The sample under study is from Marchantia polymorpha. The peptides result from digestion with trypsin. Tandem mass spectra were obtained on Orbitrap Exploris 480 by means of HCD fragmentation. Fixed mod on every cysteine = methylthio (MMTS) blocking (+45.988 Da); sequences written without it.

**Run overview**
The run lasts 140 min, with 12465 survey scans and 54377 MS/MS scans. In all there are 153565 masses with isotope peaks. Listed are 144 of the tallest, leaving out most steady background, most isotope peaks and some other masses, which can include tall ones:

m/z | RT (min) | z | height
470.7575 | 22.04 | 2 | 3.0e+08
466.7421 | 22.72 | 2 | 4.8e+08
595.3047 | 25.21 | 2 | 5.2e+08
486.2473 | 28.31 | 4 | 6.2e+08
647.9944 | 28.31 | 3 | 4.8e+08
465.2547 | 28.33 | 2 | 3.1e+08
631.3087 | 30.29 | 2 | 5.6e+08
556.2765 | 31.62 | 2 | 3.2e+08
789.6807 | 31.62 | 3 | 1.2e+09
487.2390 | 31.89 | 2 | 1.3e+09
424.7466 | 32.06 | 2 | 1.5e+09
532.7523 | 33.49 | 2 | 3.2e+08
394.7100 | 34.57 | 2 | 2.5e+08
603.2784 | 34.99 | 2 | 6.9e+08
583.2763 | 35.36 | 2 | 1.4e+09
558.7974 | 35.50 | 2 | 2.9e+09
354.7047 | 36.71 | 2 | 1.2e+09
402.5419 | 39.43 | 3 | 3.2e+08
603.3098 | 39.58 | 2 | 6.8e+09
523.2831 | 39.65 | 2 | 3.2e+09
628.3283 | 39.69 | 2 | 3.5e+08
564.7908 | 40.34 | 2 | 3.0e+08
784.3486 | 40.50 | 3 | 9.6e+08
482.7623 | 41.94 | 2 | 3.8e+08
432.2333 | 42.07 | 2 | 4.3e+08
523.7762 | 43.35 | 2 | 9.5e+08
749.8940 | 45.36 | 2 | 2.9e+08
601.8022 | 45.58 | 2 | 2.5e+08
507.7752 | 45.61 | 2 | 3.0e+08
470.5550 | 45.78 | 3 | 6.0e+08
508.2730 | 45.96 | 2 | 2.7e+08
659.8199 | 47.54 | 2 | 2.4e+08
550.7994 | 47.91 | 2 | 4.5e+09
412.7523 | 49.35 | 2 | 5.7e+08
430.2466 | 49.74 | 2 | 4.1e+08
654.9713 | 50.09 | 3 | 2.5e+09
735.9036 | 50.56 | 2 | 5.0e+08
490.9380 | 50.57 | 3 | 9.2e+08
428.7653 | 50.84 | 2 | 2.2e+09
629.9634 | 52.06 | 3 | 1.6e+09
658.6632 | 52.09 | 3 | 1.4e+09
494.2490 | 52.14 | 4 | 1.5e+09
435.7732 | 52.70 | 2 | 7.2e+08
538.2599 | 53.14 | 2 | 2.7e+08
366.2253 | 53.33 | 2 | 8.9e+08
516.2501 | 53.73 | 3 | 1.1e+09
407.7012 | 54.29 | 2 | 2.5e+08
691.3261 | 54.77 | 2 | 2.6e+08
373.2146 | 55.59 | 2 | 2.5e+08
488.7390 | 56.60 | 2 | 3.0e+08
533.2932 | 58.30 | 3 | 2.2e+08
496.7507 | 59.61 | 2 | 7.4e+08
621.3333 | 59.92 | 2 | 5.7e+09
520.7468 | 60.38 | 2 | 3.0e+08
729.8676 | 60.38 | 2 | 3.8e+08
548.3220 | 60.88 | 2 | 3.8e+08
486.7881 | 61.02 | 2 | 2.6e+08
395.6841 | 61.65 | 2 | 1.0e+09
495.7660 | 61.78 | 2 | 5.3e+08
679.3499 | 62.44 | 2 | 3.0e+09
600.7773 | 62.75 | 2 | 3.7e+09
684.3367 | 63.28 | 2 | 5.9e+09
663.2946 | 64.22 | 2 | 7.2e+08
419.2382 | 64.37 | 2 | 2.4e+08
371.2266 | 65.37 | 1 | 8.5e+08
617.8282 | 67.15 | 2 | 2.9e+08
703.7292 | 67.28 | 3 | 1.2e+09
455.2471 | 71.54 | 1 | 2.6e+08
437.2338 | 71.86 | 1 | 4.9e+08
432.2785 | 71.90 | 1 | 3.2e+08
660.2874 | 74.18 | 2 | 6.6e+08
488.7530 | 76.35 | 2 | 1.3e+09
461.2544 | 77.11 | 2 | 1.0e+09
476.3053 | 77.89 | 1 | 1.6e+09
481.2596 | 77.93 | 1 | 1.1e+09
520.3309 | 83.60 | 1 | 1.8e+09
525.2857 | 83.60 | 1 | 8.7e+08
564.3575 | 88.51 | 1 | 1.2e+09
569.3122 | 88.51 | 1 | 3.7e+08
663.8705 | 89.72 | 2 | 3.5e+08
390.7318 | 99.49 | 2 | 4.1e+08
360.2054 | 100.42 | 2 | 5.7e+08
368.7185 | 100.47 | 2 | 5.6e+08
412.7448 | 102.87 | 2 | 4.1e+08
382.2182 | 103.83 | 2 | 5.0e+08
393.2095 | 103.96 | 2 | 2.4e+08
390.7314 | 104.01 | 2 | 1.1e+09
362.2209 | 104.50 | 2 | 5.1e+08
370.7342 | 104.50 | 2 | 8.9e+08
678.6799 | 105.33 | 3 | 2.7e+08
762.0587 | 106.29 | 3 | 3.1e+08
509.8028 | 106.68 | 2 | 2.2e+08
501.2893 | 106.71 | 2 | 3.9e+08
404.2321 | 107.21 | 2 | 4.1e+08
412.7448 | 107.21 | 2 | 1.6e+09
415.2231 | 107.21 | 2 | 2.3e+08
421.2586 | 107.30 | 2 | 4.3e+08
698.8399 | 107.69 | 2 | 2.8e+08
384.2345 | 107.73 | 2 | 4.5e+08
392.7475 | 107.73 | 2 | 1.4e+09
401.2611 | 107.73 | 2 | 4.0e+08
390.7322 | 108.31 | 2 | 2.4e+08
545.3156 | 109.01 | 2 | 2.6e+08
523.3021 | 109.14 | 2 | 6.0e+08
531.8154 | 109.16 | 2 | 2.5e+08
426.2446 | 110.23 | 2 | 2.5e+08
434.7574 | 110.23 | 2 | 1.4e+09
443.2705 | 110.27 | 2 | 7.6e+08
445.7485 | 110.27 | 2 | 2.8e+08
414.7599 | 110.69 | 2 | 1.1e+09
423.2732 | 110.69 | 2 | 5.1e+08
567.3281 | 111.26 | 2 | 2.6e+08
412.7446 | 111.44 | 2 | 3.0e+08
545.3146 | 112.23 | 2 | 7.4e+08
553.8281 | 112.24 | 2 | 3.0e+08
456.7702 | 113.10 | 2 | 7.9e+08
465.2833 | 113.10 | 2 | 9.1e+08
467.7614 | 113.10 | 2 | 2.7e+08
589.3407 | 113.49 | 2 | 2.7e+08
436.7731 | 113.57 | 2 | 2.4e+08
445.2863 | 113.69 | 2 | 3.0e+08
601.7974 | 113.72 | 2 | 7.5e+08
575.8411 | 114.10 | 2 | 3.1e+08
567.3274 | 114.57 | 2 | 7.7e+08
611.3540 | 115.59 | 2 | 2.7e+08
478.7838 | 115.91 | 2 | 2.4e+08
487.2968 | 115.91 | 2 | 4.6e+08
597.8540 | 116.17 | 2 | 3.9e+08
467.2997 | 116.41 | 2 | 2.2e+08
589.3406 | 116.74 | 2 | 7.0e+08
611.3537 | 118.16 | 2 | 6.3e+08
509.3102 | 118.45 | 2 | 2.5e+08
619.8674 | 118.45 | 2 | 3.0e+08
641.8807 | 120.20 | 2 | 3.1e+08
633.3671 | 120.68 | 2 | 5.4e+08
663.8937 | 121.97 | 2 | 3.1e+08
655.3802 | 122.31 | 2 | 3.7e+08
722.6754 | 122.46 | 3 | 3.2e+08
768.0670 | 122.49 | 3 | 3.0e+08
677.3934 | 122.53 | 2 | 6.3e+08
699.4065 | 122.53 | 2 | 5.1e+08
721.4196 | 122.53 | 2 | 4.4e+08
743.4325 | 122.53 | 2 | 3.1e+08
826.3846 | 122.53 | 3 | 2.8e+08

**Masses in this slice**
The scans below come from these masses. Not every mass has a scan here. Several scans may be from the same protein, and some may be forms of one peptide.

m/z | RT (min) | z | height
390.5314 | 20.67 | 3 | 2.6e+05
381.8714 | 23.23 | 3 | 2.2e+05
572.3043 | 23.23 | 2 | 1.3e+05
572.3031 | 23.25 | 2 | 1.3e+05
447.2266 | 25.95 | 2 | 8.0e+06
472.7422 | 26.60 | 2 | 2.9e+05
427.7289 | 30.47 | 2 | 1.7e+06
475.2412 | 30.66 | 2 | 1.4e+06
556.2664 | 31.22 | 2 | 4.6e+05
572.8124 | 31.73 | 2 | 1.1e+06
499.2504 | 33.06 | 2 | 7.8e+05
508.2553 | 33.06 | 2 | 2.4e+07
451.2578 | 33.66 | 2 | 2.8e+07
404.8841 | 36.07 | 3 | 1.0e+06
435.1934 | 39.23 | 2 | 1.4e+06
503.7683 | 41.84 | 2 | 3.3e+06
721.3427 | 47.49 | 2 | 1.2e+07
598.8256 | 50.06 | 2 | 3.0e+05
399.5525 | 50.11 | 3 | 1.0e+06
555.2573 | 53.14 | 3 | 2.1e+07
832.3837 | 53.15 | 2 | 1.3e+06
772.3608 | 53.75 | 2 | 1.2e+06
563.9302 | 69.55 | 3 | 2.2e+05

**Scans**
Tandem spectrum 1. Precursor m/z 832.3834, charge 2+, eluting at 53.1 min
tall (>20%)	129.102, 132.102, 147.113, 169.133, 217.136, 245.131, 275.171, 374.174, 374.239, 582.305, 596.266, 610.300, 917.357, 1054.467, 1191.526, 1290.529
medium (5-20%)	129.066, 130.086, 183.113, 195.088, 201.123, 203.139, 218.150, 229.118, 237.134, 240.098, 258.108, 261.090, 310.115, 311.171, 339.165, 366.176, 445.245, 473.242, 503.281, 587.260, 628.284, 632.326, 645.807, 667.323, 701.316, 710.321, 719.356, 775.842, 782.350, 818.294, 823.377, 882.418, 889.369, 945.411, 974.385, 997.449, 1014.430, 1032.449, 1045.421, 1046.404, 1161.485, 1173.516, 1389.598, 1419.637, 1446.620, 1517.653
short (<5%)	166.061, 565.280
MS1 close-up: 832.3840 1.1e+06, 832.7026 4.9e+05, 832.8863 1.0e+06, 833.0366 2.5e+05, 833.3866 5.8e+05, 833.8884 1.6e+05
Peaks accounted for: 147.113 is y1 | 218.150 is y2 | 275.171 is y3 | 374.239 is y4 | 503.281 is y5 | 632.326 is y6 | 719.356 is y7 | 882.418 is y8 | 997.449 is y9 | 1054.467 is y10 | 1191.526 is y11 | 596.266 is y11^2 | 1419.637 is y13 | 710.321 is y13^2 | 775.842 is y14^2 | 245.131 is b2 | 374.174 is b3 | 473.242 is b4 | 610.300 is b5 | 667.323 is b6 | 782.350 is b7 | 945.411 is b8 | 1032.449 is b9 | 1161.485 is b10 | 1290.529 is b11 | 1389.598 is b12 | 1446.620 is b13 | 1517.653 is b14 | 129.102 is y1-18 | 130.086 is y1-17 | 201.123 is y2-17 | 1173.516 is y11-18 | 587.260 is y11-18^2 | 701.316 is y13-18^2 | 1014.430 is b9-18 | 217.136 is a2 | 445.245 is a4 | 582.305 is a5 | 823.377 is precursor-18^2 | 129.066 is internal-GA | 195.088 is internal-HG | 229.118 is internal-EV | 237.134 is internal-VH | 261.090 is internal-ME | 310.115 is internal-HGD | 366.176 is internal-EVH
Putative peptide: LMEVHGDYSEEVGAK
Certainty: 99%
Protein: Small ribosomal subunit protein eS1 (Mp_6g02810, A0AAF6BMW7)

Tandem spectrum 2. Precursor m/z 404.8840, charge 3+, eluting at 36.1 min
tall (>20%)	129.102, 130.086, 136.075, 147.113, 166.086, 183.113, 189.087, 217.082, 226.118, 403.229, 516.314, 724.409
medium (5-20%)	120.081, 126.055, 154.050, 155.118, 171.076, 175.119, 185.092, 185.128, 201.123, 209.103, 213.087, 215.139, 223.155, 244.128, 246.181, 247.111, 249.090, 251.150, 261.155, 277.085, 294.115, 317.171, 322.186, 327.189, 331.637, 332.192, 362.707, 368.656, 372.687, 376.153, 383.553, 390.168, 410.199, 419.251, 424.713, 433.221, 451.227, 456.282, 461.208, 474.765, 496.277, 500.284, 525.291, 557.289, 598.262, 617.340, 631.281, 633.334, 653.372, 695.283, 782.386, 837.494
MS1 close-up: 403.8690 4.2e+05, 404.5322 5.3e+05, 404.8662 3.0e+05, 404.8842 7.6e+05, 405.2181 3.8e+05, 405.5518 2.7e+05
Peaks accounted for: 147.113 is y1 | 261.155 is y2 | 332.192 is y3 | 403.229 is y4 | 516.314 is y5 | 653.372 is y6 | 327.189 is y6^2 | 724.409 is y7 | 362.707 is y7^2 | 837.494 is y8 | 419.251 is y8^2 | 557.289 is y10^2 | 247.111 is b2 | 376.153 is b3 | 129.102 is y1-18 | 130.086 is y1-17 | 244.128 is y2-17 | 474.765 is y9-18^2 | 525.291 is y10-64^2 | 183.113 is b2-64 | 496.277 is b5-64 | 633.334 is b6-64 | 383.553 is precursor-64^3 | 322.186 is internal-LAH | 390.168 is internal-M(+15.99)EL | 451.227 is internal-ELAH | 461.208 is internal-M(+15.99)ELA
Putative peptide: VM(+15.99)ELAHIAANK
Certainty: 99%
Protein: Serine hydroxymethyltransferase (AXG93_3384s1220, A0A176WEH5)

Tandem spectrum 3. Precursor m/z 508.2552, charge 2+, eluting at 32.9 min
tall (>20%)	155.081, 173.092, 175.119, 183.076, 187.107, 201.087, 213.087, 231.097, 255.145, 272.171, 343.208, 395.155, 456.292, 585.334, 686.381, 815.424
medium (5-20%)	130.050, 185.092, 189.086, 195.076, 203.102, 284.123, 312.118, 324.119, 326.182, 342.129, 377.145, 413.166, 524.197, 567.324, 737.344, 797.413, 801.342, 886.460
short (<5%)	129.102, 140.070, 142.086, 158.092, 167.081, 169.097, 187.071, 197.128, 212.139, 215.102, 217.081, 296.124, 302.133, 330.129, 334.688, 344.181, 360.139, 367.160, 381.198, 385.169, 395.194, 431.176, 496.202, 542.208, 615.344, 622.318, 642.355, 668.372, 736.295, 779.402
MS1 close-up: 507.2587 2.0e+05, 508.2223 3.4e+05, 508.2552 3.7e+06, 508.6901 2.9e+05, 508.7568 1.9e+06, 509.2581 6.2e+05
Peaks accounted for: 175.119 is y1 | 272.171 is y2 | 343.208 is y3 | 456.292 is y4 | 585.334 is y5 | 686.381 is y6 | 815.424 is y7 | 886.460 is y8 | 201.087 is b2 | 330.129 is b3 | 431.176 is b4 | 158.092 is y1-17 | 255.145 is y2-17 | 326.182 is y3-17 | 567.324 is y5-18 | 668.372 is y6-18 | 334.688 is y6-18^2 | 797.413 is y7-18 | 183.076 is b2-18 | 312.118 is b3-18 | 413.166 is b4-18 | 542.208 is b5-18 | 173.092 is a2 | 302.133 is a3 | 169.097 is internal-AP | 203.102 is internal-ET-28 | 213.087 is internal-ET-18 | 231.097 is internal-ET | 342.129 is internal-ETE-18 | 344.181 is internal-TEI | 360.139 is internal-ETE
Putative peptide: EAETEIAPR
Certainty: 99%
Protein: Uncharacterized protein (AXG93_2018s1220, A0A176WFA4)

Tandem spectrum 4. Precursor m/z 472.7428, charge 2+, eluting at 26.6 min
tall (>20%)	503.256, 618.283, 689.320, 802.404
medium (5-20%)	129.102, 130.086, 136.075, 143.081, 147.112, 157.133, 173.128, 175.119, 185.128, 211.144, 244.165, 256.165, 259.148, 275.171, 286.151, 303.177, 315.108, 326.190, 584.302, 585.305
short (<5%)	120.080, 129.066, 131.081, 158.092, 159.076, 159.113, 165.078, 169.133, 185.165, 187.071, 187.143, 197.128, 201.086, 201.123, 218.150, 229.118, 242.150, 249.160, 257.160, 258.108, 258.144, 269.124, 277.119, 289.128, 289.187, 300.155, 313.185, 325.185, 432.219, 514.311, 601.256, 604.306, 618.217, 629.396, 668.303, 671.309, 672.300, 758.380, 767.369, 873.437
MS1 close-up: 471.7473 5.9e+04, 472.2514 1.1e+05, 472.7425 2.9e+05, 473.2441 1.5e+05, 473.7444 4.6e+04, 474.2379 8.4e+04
Peaks accounted for: 175.119 is y1 | 303.177 is y2 | 432.219 is y3 | 503.256 is y4 | 618.283 is y5 | 689.320 is y6 | 802.404 is y7 | 873.437 is y8 | 143.081 is b2 | 256.165 is b3 | 158.092 is y1-17 | 286.151 is y2-17 | 601.256 is y5-17 | 671.309 is y6-18 | 672.300 is y6-17 | 157.133 is internal-AI-28 | 159.076 is internal-AD-28 | 185.128 is internal-AI | 187.071 is internal-AD | 201.086 is internal-AE | 258.108 is internal-EQ | 300.155 is internal-IAD
Putative peptide: AAIADAEQR
Certainty: 99%
Protein: Keratin, type II cytoskeletal 6A (KRT6A, P02538, Homo sapiens) (or a close relative), a common contaminant

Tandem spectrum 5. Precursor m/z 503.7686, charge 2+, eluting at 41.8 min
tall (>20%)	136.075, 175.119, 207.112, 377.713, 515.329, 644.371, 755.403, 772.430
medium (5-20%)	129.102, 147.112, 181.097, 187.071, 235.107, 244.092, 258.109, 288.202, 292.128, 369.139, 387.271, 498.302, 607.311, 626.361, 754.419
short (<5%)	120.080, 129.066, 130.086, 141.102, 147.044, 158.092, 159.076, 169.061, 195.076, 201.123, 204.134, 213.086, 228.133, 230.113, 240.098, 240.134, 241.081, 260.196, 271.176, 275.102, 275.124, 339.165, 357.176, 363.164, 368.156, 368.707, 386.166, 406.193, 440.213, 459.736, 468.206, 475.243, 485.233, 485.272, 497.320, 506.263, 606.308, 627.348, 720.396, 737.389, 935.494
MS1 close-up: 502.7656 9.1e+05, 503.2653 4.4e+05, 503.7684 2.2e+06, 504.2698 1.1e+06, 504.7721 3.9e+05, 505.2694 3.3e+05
Peaks accounted for: 175.119 is y1 | 288.202 is y2 | 387.271 is y3 | 515.329 is y4 | 644.371 is y5 | 772.430 is y6 | 935.494 is y7 | 235.107 is b2 | 363.164 is b3 | 158.092 is y1-17 | 271.176 is y2-17 | 497.320 is y4-18 | 498.302 is y4-17 | 626.361 is y5-18 | 627.348 is y5-17 | 754.419 is y6-18 | 755.403 is y6-17 | 377.713 is y6-18^2 | 459.736 is y7-17^2 | 207.112 is a2 | 228.133 is internal-QV | 230.113 is internal-QE-28 | 240.098 is internal-QE-18 | 258.109 is internal-QE | 292.128 is internal-YQ | 339.165 is internal-EQV-18 | 357.176 is internal-EQV | 368.156 is internal-QEQ-18 | 386.166 is internal-QEQ | 485.233 is internal-QEQV | 136.075 is Imm-Y
Putative peptide: AYQEQVLR
Certainty: 99%
Protein: Serine hydroxymethyltransferase (AXG93_3384s1220, A0A176WEH5)

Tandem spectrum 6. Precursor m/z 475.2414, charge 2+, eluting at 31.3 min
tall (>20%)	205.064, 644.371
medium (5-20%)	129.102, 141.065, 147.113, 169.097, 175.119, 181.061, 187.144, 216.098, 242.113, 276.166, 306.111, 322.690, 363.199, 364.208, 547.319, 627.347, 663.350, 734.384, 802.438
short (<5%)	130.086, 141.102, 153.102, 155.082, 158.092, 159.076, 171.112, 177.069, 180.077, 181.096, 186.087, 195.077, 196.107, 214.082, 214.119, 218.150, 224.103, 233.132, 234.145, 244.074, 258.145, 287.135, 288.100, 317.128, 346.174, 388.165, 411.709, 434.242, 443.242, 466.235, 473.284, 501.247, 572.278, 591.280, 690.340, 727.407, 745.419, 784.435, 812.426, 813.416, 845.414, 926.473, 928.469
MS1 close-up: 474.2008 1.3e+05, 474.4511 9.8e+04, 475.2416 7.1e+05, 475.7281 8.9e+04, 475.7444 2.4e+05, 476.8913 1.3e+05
Peaks accounted for: 175.119 is y1 | 363.199 is y3 | 547.319 is y5 | 644.371 is y6 | 322.690 is y6^2 | 745.419 is y7 | 802.438 is y8 | 205.064 is b2 | 306.111 is b3 | 158.092 is y1-17 | 346.174 is y3-17 | 627.347 is y6-17 | 727.407 is y7-18 | 364.208 is y7-18^2 | 784.435 is y8-18 | 141.065 is b2-64 | 242.113 is b3-64 | 288.100 is b3-18 | 177.069 is a2 | 443.242 is precursor-64^2 | 466.235 is precursor-18^2 | 141.102 is internal-PA-28 | 159.076 is internal-GT | 169.097 is internal-PA
Putative peptide: M(+15.99)GTPALTSR
Certainty: 99%
Protein: Serine hydroxymethyltransferase (AXG93_3384s1220, A0A176WEH5)

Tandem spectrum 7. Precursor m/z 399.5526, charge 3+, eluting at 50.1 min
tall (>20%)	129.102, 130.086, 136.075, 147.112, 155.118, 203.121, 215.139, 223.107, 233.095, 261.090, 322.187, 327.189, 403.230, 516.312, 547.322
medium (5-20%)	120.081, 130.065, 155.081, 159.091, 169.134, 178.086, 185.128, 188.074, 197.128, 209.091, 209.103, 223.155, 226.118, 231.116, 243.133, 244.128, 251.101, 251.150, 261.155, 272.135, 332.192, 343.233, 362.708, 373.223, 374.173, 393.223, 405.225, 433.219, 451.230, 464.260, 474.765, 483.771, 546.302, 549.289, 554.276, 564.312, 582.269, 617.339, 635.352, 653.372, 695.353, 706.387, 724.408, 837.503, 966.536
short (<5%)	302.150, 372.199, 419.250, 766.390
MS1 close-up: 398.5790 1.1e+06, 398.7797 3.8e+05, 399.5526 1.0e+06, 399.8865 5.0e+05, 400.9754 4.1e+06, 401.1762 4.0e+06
Compared with scan 2, the neutral mass is about 15.99 Da lighter. Shared peaks include scan 2's y3, y4, y5, y6, y6^2, y7, y7^2 and y8^2. Shifted by that mass, divided by the ion's charge: that scan's b2 to 231.116, y10^2 to 549.289.
Peaks accounted for: 147.112 is y1 | 261.155 is y2 | 332.192 is y3 | 403.230 is y4 | 516.312 is y5 | 653.372 is y6 | 327.189 is y6^2 | 724.408 is y7 | 362.708 is y7^2 | 419.250 is y8^2 | 966.536 is y9 | 483.771 is y9^2 | 549.289 is y10^2 | 231.116 is b2 | 129.102 is y1-18 | 130.086 is y1-17 | 244.128 is y2-17 | 474.765 is y9-18^2 | 203.121 is a2 | 322.187 is internal-LAH | 374.173 is internal-MEL | 393.223 is internal-AHIA | 451.230 is internal-ELAH
Putative peptide: VMELAHIAANK
Certainty: 99%
Protein: Serine hydroxymethyltransferase (AXG93_3384s1220, A0A176WEH5)

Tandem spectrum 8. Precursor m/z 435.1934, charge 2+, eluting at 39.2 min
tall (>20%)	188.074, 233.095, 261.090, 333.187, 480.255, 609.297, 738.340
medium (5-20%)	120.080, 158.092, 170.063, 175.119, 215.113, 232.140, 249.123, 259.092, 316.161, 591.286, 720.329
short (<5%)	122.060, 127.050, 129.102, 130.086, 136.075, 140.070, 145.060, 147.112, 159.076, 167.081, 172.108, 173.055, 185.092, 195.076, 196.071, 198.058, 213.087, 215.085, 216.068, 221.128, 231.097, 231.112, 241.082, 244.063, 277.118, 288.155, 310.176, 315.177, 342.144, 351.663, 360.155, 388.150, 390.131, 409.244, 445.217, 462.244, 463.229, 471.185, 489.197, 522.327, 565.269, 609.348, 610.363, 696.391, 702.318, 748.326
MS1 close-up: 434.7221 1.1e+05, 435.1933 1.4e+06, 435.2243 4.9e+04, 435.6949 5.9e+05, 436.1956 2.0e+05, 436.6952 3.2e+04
Peaks accounted for: 175.119 is y1 | 232.140 is y2 | 333.187 is y3 | 480.255 is y4 | 609.297 is y5 | 738.340 is y6 | 261.090 is b2 | 390.131 is b3 | 158.092 is y1-17 | 215.113 is y2-17 | 315.177 is y3-18 | 316.161 is y3-17 | 462.244 is y4-18 | 463.229 is y4-17 | 591.286 is y5-18 | 720.329 is y6-18 | 233.095 is a2 | 159.076 is internal-TG | 221.128 is internal-FT-28 | 231.097 is internal-EE-28 | 231.112 is internal-FT-18 | 241.082 is internal-EE-18 | 249.123 is internal-FT | 259.092 is internal-EE | 277.118 is internal-EF | 120.080 is Imm-F
Putative peptide: MEEFTGR
Certainty: 99%
Protein: phosphoglucomutase (alpha-D-glucose-1,6-bisphosphate-dependent) (AXG93_2956s1270, A0A176WDE1)

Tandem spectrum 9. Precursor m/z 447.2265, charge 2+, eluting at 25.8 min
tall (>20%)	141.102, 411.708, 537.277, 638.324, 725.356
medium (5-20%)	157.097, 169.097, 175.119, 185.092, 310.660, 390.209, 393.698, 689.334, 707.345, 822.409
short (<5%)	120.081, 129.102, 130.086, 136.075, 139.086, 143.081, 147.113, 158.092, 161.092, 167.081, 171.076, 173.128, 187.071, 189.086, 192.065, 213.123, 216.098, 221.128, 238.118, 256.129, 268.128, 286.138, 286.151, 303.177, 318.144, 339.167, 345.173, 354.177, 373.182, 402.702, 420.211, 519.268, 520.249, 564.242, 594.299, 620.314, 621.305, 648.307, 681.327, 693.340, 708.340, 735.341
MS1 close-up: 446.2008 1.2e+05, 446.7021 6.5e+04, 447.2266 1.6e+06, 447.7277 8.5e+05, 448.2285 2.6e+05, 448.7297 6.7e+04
Peaks accounted for: 175.119 is y1 | 303.177 is y2 | 390.209 is y3 | 537.277 is y4 | 638.324 is y5 | 725.356 is y6 | 822.409 is y7 | 411.708 is y7^2 | 169.097 is b2 | 256.129 is b3 | 158.092 is y1-17 | 286.151 is y2-17 | 373.182 is y3-17 | 519.268 is y4-18 | 520.249 is y4-17 | 620.314 is y5-18 | 310.660 is y5-18^2 | 707.345 is y6-18 | 354.177 is y6-18^2 | 402.702 is y7-18^2 | 238.118 is b3-18 | 339.167 is b4-18 | 141.102 is a2 | 157.097 is internal-PS-28 | 161.092 is internal-ST-28 | 167.081 is internal-PS-18 | 171.076 is internal-ST-18 | 185.092 is internal-PS | 189.086 is internal-ST | 216.098 is internal-SQ | 268.128 is internal-PST-18 | 286.138 is internal-PST | 120.081 is Imm-F
Putative peptide: APSTFSQR
Certainty: 99%
Protein: Small ribosomal subunit protein eS1 (Mp_6g02810, A0AAF6BMW7)

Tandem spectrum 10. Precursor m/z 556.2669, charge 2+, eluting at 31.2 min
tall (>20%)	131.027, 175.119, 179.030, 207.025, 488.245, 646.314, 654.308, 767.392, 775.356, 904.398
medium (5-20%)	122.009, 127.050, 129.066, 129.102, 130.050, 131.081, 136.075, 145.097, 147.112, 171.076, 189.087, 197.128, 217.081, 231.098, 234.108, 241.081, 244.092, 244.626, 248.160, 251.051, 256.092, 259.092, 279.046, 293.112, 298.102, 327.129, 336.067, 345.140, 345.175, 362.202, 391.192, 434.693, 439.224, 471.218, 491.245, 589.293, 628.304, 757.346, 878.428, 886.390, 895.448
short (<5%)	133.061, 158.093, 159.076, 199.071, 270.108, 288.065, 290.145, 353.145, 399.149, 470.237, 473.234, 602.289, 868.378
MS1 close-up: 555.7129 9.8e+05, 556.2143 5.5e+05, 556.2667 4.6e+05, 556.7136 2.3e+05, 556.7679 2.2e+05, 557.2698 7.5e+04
Peaks accounted for: 147.112 is y1 | 248.160 is y2 | 362.202 is y3 | 491.245 is y4 | 654.308 is y5 | 767.392 is y6 | 895.448 is y7 | 217.081 is b2 | 345.140 is b3 | 129.102 is y1-18 | 345.175 is y3-17 | 473.234 is y4-18 | 878.428 is y7-17 | 439.224 is y7-18^2 | 199.071 is b2-18 | 327.129 is b3-18 | 189.087 is a2 | 136.075 is Imm-Y
Putative peptide: TDQIYENTK
Certainty: 99%
Protein: phosphoglucomutase (alpha-D-glucose-1,6-bisphosphate-dependent) (AXG93_2956s1270, A0A176WDE1)

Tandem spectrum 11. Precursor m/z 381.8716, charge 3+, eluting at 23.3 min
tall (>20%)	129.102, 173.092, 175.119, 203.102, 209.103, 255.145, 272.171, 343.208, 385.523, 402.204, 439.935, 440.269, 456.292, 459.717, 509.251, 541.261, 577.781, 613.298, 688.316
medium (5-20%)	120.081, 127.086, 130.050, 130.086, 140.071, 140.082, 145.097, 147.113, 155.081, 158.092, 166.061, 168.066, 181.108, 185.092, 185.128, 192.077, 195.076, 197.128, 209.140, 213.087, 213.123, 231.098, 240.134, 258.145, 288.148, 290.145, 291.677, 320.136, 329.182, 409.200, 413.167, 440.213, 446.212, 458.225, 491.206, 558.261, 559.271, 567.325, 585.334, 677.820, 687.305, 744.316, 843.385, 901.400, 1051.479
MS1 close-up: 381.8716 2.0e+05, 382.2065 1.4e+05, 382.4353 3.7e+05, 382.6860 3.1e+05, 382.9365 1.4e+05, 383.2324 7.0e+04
Against scan 3, the neutral mass is about 128.10 Da heavier. The peaks in common include scan 3's y1, y2, y3, y4 and y5. Shifted by that mass: scan 3's b2 to 329.182 (b3 here), b3 to 458.225 (b4 here), b4 to 559.271 (b5 here).
Peaks accounted for: 175.119 is y1 | 272.171 is y2 | 343.208 is y3 | 456.292 is y4 | 585.334 is y5 | 258.145 is b2 | 329.182 is b3 | 458.225 is b4 | 559.271 is b5 | 688.316 is b6 | 158.092 is y1-17 | 255.145 is y2-17 | 567.325 is y5-18 | 240.134 is b2-18 | 440.213 is b4-18 | 541.261 is b5-18
Putative peptide: KEAETEIAPR
Certainty: 99%
Protein: Uncharacterized protein (AXG93_2018s1220, A0A176WFA4)

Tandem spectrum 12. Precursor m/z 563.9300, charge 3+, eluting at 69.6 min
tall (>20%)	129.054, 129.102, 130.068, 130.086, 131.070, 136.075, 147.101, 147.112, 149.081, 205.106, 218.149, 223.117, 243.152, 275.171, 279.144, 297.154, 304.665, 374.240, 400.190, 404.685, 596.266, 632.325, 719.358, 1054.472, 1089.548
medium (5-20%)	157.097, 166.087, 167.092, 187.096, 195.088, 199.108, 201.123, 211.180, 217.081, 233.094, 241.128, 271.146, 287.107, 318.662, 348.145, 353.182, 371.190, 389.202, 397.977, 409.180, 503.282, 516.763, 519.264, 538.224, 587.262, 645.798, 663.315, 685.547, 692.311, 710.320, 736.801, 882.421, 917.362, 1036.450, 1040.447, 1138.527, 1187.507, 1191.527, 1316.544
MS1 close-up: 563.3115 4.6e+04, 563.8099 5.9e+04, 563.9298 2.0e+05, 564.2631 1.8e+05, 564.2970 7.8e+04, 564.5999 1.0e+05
Against scan 1, the neutral mass is about 26.02 Da heavier. The peaks in common include scan 1's y5, y6, y7, y8, y10, y11, y11^2 and y13^2. Moved by the same mass: that scan's b2 to 271.146, b3 to 400.190, b10 to 1187.507, b11 to 1316.544.
Peaks accounted for: 147.112 is y1 | 218.149 is y2 | 275.171 is y3 | 374.240 is y4 | 503.282 is y5 | 632.325 is y6 | 719.358 is y7 | 882.421 is y8 | 1054.472 is y10 | 1191.527 is y11 | 596.266 is y11^2 | 645.798 is y12^2 | 710.320 is y13^2 | 271.146 is b2 | 400.190 is b3 | 318.662 is b5^2 | 404.685 is b7^2 | 1187.507 is b10 | 1316.544 is b11 | 129.102 is y1-18 | 130.086 is y1-17 | 201.123 is y2-17 | 1036.450 is y10-18 | 587.262 is y11-18^2 | 1040.447 is b9-18 | 243.152 is a2 | 157.097 is internal-VG | 167.092 is internal-HG-28 | 195.088 is internal-HG | 217.081 is internal-SE | 409.180 is internal-VHGD | 136.075 is Imm-Y
Putative peptide: (+26.02)-LMEVHGDYSEEVGAK
Certainty: 85%
Not ruled out: something unlisted (15%)
Protein: Small ribosomal subunit protein eS1 (Mp_6g02810, A0AAF6BMW7)

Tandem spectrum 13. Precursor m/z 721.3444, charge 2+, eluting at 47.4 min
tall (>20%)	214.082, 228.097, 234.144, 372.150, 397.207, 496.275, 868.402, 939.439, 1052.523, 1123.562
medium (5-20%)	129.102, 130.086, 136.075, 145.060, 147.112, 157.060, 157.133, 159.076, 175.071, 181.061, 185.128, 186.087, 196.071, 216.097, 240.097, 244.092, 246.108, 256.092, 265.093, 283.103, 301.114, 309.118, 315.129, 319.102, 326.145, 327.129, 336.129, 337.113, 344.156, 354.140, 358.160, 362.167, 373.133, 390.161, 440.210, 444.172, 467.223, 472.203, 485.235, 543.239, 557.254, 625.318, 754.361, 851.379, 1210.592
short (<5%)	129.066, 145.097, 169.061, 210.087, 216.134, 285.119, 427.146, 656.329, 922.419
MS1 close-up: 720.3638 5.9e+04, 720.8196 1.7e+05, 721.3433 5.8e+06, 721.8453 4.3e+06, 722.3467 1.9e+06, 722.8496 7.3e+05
Peaks accounted for: 147.112 is y1 | 234.144 is y2 | 397.207 is y3 | 496.275 is y4 | 625.318 is y5 | 754.361 is y6 | 868.402 is y7 | 939.439 is y8 | 1052.523 is y9 | 1123.562 is y10 | 1210.592 is y11 | 145.060 is b2 | 390.161 is b5 | 129.102 is y1-18 | 130.086 is y1-17 | 216.134 is y2-18 | 851.379 is y7-17 | 922.419 is y8-17 | 214.082 is b3-18 | 301.114 is b4-18 | 372.150 is b5-18 | 485.235 is b6-18 | 362.167 is a5 | 157.060 is internal-SS-18 | 157.133 is internal-AL-28 | 159.076 is internal-SA | 175.071 is internal-SS | 185.128 is internal-AL | 186.087 is internal-AN | 216.097 is internal-NE-28 | 228.097 is internal-SSA-18 | 244.092 is internal-NE | 246.108 is internal-SSA | 315.129 is internal-ANE | 358.160 is internal-EEV | 373.133 is internal-NEE | 444.172 is internal-ANEE | 472.203 is internal-NEEV | 136.075 is Imm-Y
Putative peptide: GSSSALANEEVYSK
Certainty: 99%
Protein: Serine hydroxymethyltransferase (AXG93_3384s1220, A0A176WEH5)

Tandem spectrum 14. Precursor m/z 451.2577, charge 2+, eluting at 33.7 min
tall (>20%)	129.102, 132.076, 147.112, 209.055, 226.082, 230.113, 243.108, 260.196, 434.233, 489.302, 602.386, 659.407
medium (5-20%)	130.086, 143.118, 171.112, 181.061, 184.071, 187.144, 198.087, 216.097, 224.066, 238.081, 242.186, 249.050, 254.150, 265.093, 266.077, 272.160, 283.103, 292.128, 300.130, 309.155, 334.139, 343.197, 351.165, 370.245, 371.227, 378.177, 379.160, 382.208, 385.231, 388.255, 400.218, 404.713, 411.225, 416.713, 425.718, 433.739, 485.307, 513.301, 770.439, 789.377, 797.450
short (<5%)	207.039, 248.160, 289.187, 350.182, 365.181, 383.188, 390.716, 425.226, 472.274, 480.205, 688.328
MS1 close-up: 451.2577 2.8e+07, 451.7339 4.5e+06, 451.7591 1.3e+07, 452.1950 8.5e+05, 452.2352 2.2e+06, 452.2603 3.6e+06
Peaks accounted for: 147.112 is y1 | 260.196 is y2 | 388.255 is y3 | 489.302 is y4 | 602.386 is y5 | 659.407 is y6 | 243.108 is b2 | 300.130 is b3 | 129.102 is y1-18 | 130.086 is y1-17 | 242.186 is y2-18 | 370.245 is y3-18 | 371.227 is y3-17 | 472.274 is y4-17 | 770.439 is y7-17 | 385.231 is y7-18^2 | 226.082 is b2-17 | 283.103 is b3-17 | 143.118 is internal-GI-28 | 171.112 is internal-GI | 230.113 is internal-TQ | 254.150 is internal-GIT-18 | 272.160 is internal-GIT | 343.197 is internal-ITQ | 400.218 is internal-QGIT
Putative peptide: NQGITQLK
Certainty: 99%
Protein: Ribosomal protein L15 (AXG93_1130s1390, A0A176VJD1)

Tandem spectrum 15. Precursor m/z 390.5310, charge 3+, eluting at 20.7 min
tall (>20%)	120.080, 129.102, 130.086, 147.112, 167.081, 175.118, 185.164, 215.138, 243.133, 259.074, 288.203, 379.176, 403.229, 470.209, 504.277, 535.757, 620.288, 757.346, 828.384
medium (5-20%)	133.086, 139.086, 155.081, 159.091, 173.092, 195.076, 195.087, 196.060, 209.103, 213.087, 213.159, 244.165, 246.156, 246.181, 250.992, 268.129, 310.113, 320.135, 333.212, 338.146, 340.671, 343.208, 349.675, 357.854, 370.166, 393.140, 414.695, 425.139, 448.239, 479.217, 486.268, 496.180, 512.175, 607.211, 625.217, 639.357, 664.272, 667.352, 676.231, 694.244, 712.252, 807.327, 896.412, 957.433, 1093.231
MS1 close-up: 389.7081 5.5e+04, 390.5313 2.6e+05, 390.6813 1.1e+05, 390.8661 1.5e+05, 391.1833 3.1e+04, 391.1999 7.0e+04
Peaks accounted for: 147.112 is y1 | 246.181 is y2 | 333.212 is y3 | 448.239 is y4 | 620.288 is y6 | 757.346 is y7 | 379.176 is y7^2 | 828.384 is y8 | 414.695 is y8^2 | 957.433 is y9 | 479.217 is y9^2 | 535.757 is y10^2 | 213.159 is b2 | 129.102 is y1-18 | 130.086 is y1-17 | 470.209 is y9-18^2 | 185.164 is a2 | 195.087 is internal-HG | 209.103 is internal-AH | 215.138 is internal-IE-28 | 243.133 is internal-IE | 310.113 is internal-HGD | 320.135 is internal-EAH-18 | 338.146 is internal-EAH | 425.139 is internal-HGDD
Putative peptide: VIEAHGDDSVK
Certainty: 99%
Protein: Cysteine proteinase inhibitor (AXG93_1713s1030, A0A176VSA5)

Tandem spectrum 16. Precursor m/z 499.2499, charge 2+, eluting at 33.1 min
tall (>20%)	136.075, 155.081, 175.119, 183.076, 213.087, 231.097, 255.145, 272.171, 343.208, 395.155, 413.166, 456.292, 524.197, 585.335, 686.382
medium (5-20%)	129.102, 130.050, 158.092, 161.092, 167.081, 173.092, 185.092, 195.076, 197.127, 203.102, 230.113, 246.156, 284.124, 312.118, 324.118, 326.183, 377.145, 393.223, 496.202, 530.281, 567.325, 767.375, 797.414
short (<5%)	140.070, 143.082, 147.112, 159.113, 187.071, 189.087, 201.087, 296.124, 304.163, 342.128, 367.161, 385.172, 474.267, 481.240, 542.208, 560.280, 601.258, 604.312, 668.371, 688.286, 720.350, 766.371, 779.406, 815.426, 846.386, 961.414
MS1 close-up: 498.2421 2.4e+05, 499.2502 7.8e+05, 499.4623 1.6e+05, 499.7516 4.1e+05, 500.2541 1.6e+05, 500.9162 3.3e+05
Compared with scan 3, the neutral mass is about 18.01 Da lighter. The peaks in common include that scan's b2, y1, y2, y3, y4, y5 and y6. Shifted by that mass: that scan's b3 to 312.118, b4 to 413.166, y7 to 797.414.
Peaks accounted for: 175.119 is y1 | 272.171 is y2 | 343.208 is y3 | 456.292 is y4 | 585.335 is y5 | 686.382 is y6 | 797.414 is y7 | 201.087 is b2 | 312.118 is b3 | 413.166 is b4 | 542.208 is b5 | 158.092 is y1-17 | 255.145 is y2-17 | 326.183 is y3-17 | 567.325 is y5-18 | 668.371 is y6-18 | 779.406 is y7-18 | 183.076 is b2-18 | 395.155 is b4-18 | 524.197 is b5-18 | 173.092 is a2 | 284.124 is a3 | 385.172 is a4 | 185.092 is internal-E(-18.01)T-28 | 195.076 is internal-E(-18.01)T-18 | 203.102 is internal-TE-28 | 213.087 is internal-E(-18.01)T | 231.097 is internal-TE | 324.118 is internal-E(-18.01)TE-18 | 342.128 is internal-E(-18.01)TE
Putative peptide: EAE(-18.01)TEIAPR
Certainty: 85%
Not ruled out: something unlisted (15%)
Protein: Uncharacterized protein (AXG93_2018s1220, A0A176WFA4)

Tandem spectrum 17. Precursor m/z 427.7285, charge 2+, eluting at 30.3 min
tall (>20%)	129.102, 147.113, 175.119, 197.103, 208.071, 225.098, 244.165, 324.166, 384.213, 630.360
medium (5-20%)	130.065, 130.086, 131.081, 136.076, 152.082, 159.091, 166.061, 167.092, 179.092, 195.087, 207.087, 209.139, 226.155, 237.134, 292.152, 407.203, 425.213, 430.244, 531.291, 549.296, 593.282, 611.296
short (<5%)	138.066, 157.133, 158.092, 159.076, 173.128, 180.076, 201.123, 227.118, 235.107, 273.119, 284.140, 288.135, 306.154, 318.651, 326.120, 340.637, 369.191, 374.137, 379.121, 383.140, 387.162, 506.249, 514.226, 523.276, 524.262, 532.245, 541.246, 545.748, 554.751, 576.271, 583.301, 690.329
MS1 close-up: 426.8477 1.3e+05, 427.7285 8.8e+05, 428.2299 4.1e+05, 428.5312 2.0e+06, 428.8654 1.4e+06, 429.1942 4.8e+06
Peaks accounted for: 147.113 is y1 | 244.165 is y2 | 430.244 is y3 | 531.291 is y4 | 630.360 is y5 | 384.213 is y6^2 | 225.098 is b2 | 324.166 is b3 | 425.213 is b4 | 611.296 is b5 | 129.102 is y1-18 | 130.086 is y1-17 | 226.155 is y2-18 | 207.087 is b2-18 | 407.203 is b4-18 | 593.282 is b5-18 | 690.329 is b6-18 | 197.103 is a2 | 583.301 is a5 | 173.128 is internal-VT-28 | 201.123 is internal-VT | 209.139 is internal-HV-28 | 237.134 is internal-HV | 284.140 is internal-WP | 288.135 is internal-TW | 524.262 is internal-HVTW | 159.091 is Imm-W
Putative peptide: SHVTWPK
Certainty: 99%
Protein: Serine hydroxymethyltransferase (AXG93_3384s1220, A0A176WEH5)

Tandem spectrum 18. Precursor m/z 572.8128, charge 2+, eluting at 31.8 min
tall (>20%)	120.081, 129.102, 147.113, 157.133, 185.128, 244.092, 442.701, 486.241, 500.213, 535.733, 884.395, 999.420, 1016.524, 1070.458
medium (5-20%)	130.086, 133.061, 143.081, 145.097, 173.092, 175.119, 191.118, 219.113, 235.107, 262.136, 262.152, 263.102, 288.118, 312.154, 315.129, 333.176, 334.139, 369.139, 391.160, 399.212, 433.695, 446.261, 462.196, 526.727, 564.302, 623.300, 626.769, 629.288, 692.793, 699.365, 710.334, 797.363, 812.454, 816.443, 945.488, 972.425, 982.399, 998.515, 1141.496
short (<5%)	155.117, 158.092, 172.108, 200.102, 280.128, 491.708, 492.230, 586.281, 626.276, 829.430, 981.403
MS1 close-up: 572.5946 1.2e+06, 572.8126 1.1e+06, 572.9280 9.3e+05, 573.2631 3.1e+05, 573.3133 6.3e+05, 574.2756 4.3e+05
Peaks accounted for: 147.113 is y1 | 262.136 is y2 | 333.176 is y3 | 446.261 is y4 | 816.443 is y7 | 945.488 is y8 | 1016.524 is y9 | 586.281 is b5 | 699.365 is b6 | 812.454 is b7 | 998.515 is b9 | 129.102 is y1-18 | 130.086 is y1-17 | 312.154 is b3-17 | 564.302 is precursor-17^2
Putative peptide: KAEEQLLADK
Certainty: 99%
Protein: Aspartate aminotransferase (AXG93_3384s1440, A0A176WEN9)

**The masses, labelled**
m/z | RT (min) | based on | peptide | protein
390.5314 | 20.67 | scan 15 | VIEAHGDDSVK | Cysteine proteinase inhibitor (A0A176VSA5)
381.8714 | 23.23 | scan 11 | KEAETEIAPR | Uncharacterized protein (A0A176WFA4)
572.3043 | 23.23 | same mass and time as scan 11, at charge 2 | KEAETEIAPR | Uncharacterized protein (A0A176WFA4)
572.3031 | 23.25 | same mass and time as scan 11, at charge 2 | KEAETEIAPR | Uncharacterized protein (A0A176WFA4)
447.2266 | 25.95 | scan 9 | APSTFSQR | Small ribosomal subunit protein eS1 (A0AAF6BMW7)
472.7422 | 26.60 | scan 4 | AAIADAEQR | KRT6A of Homo sapiens (or a close relative), a contaminant
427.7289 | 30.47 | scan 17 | SHVTWPK | Serine hydroxymethyltransferase (A0A176WEH5)
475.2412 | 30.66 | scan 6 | M(+15.99)GTPALTSR | Serine hydroxymethyltransferase (A0A176WEH5)
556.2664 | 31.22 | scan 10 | TDQIYENTK | phosphoglucomutase (alpha-D-glucose-1,6-bisphosphate-dependent) (A0A176WDE1)
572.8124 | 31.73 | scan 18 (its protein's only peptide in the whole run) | KAEEQLLADK | Aspartate aminotransferase (A0A176WEN9) (rests on one peptide)
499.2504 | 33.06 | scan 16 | EAE(-18.01)TEIAPR | Uncharacterized protein (A0A176WFA4)
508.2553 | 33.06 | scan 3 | EAETEIAPR | Uncharacterized protein (A0A176WFA4)
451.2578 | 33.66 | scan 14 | NQGITQLK | Ribosomal protein L15 (A0A176VJD1)
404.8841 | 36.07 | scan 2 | VM(+15.99)ELAHIAANK | Serine hydroxymethyltransferase (A0A176WEH5)
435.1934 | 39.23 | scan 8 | MEEFTGR | phosphoglucomutase (alpha-D-glucose-1,6-bisphosphate-dependent) (A0A176WDE1)
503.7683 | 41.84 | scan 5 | AYQEQVLR | Serine hydroxymethyltransferase (A0A176WEH5)
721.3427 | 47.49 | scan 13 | GSSSALANEEVYSK | Serine hydroxymethyltransferase (A0A176WEH5)
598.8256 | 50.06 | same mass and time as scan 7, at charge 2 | VMELAHIAANK | Serine hydroxymethyltransferase (A0A176WEH5)
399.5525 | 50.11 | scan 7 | VMELAHIAANK | Serine hydroxymethyltransferase (A0A176WEH5)
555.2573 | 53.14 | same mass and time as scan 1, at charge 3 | LMEVHGDYSEEVGAK | Small ribosomal subunit protein eS1 (A0AAF6BMW7)
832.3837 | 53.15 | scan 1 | LMEVHGDYSEEVGAK | Small ribosomal subunit protein eS1 (A0AAF6BMW7)
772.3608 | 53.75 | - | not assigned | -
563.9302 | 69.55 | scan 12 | (+26.02)-LMEVHGDYSEEVGAK | Small ribosomal subunit protein eS1 (A0AAF6BMW7)

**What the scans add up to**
- Scans 1, 9 and 12: 2 peptides of Small ribosomal subunit protein eS1 (Mp_6g02810, A0AAF6BMW7). These scans cover residues 34-41 and 228-242 of its 263 residues.
- Scans 2, 5, 6, 7, 13 and 17: 5 peptides of Serine hydroxymethyltransferase (AXG93_3384s1220, A0A176WEH5). These scans cover residues 29-42, 50-56, 361-368, 411-421 and 438-446 of its 524 residues.
- Scans 3, 11 and 16: 2 peptides of Uncharacterized protein (AXG93_2018s1220, A0A176WFA4). These scans cover residues 160-169 of its 183 residues.
- Scans 8 and 10: 2 peptides of phosphoglucomutase (alpha-D-glucose-1,6-bisphosphate-dependent) (AXG93_2956s1270, A0A176WDE1). These scans cover residues 258-266 and 676-682 of its 689 residues.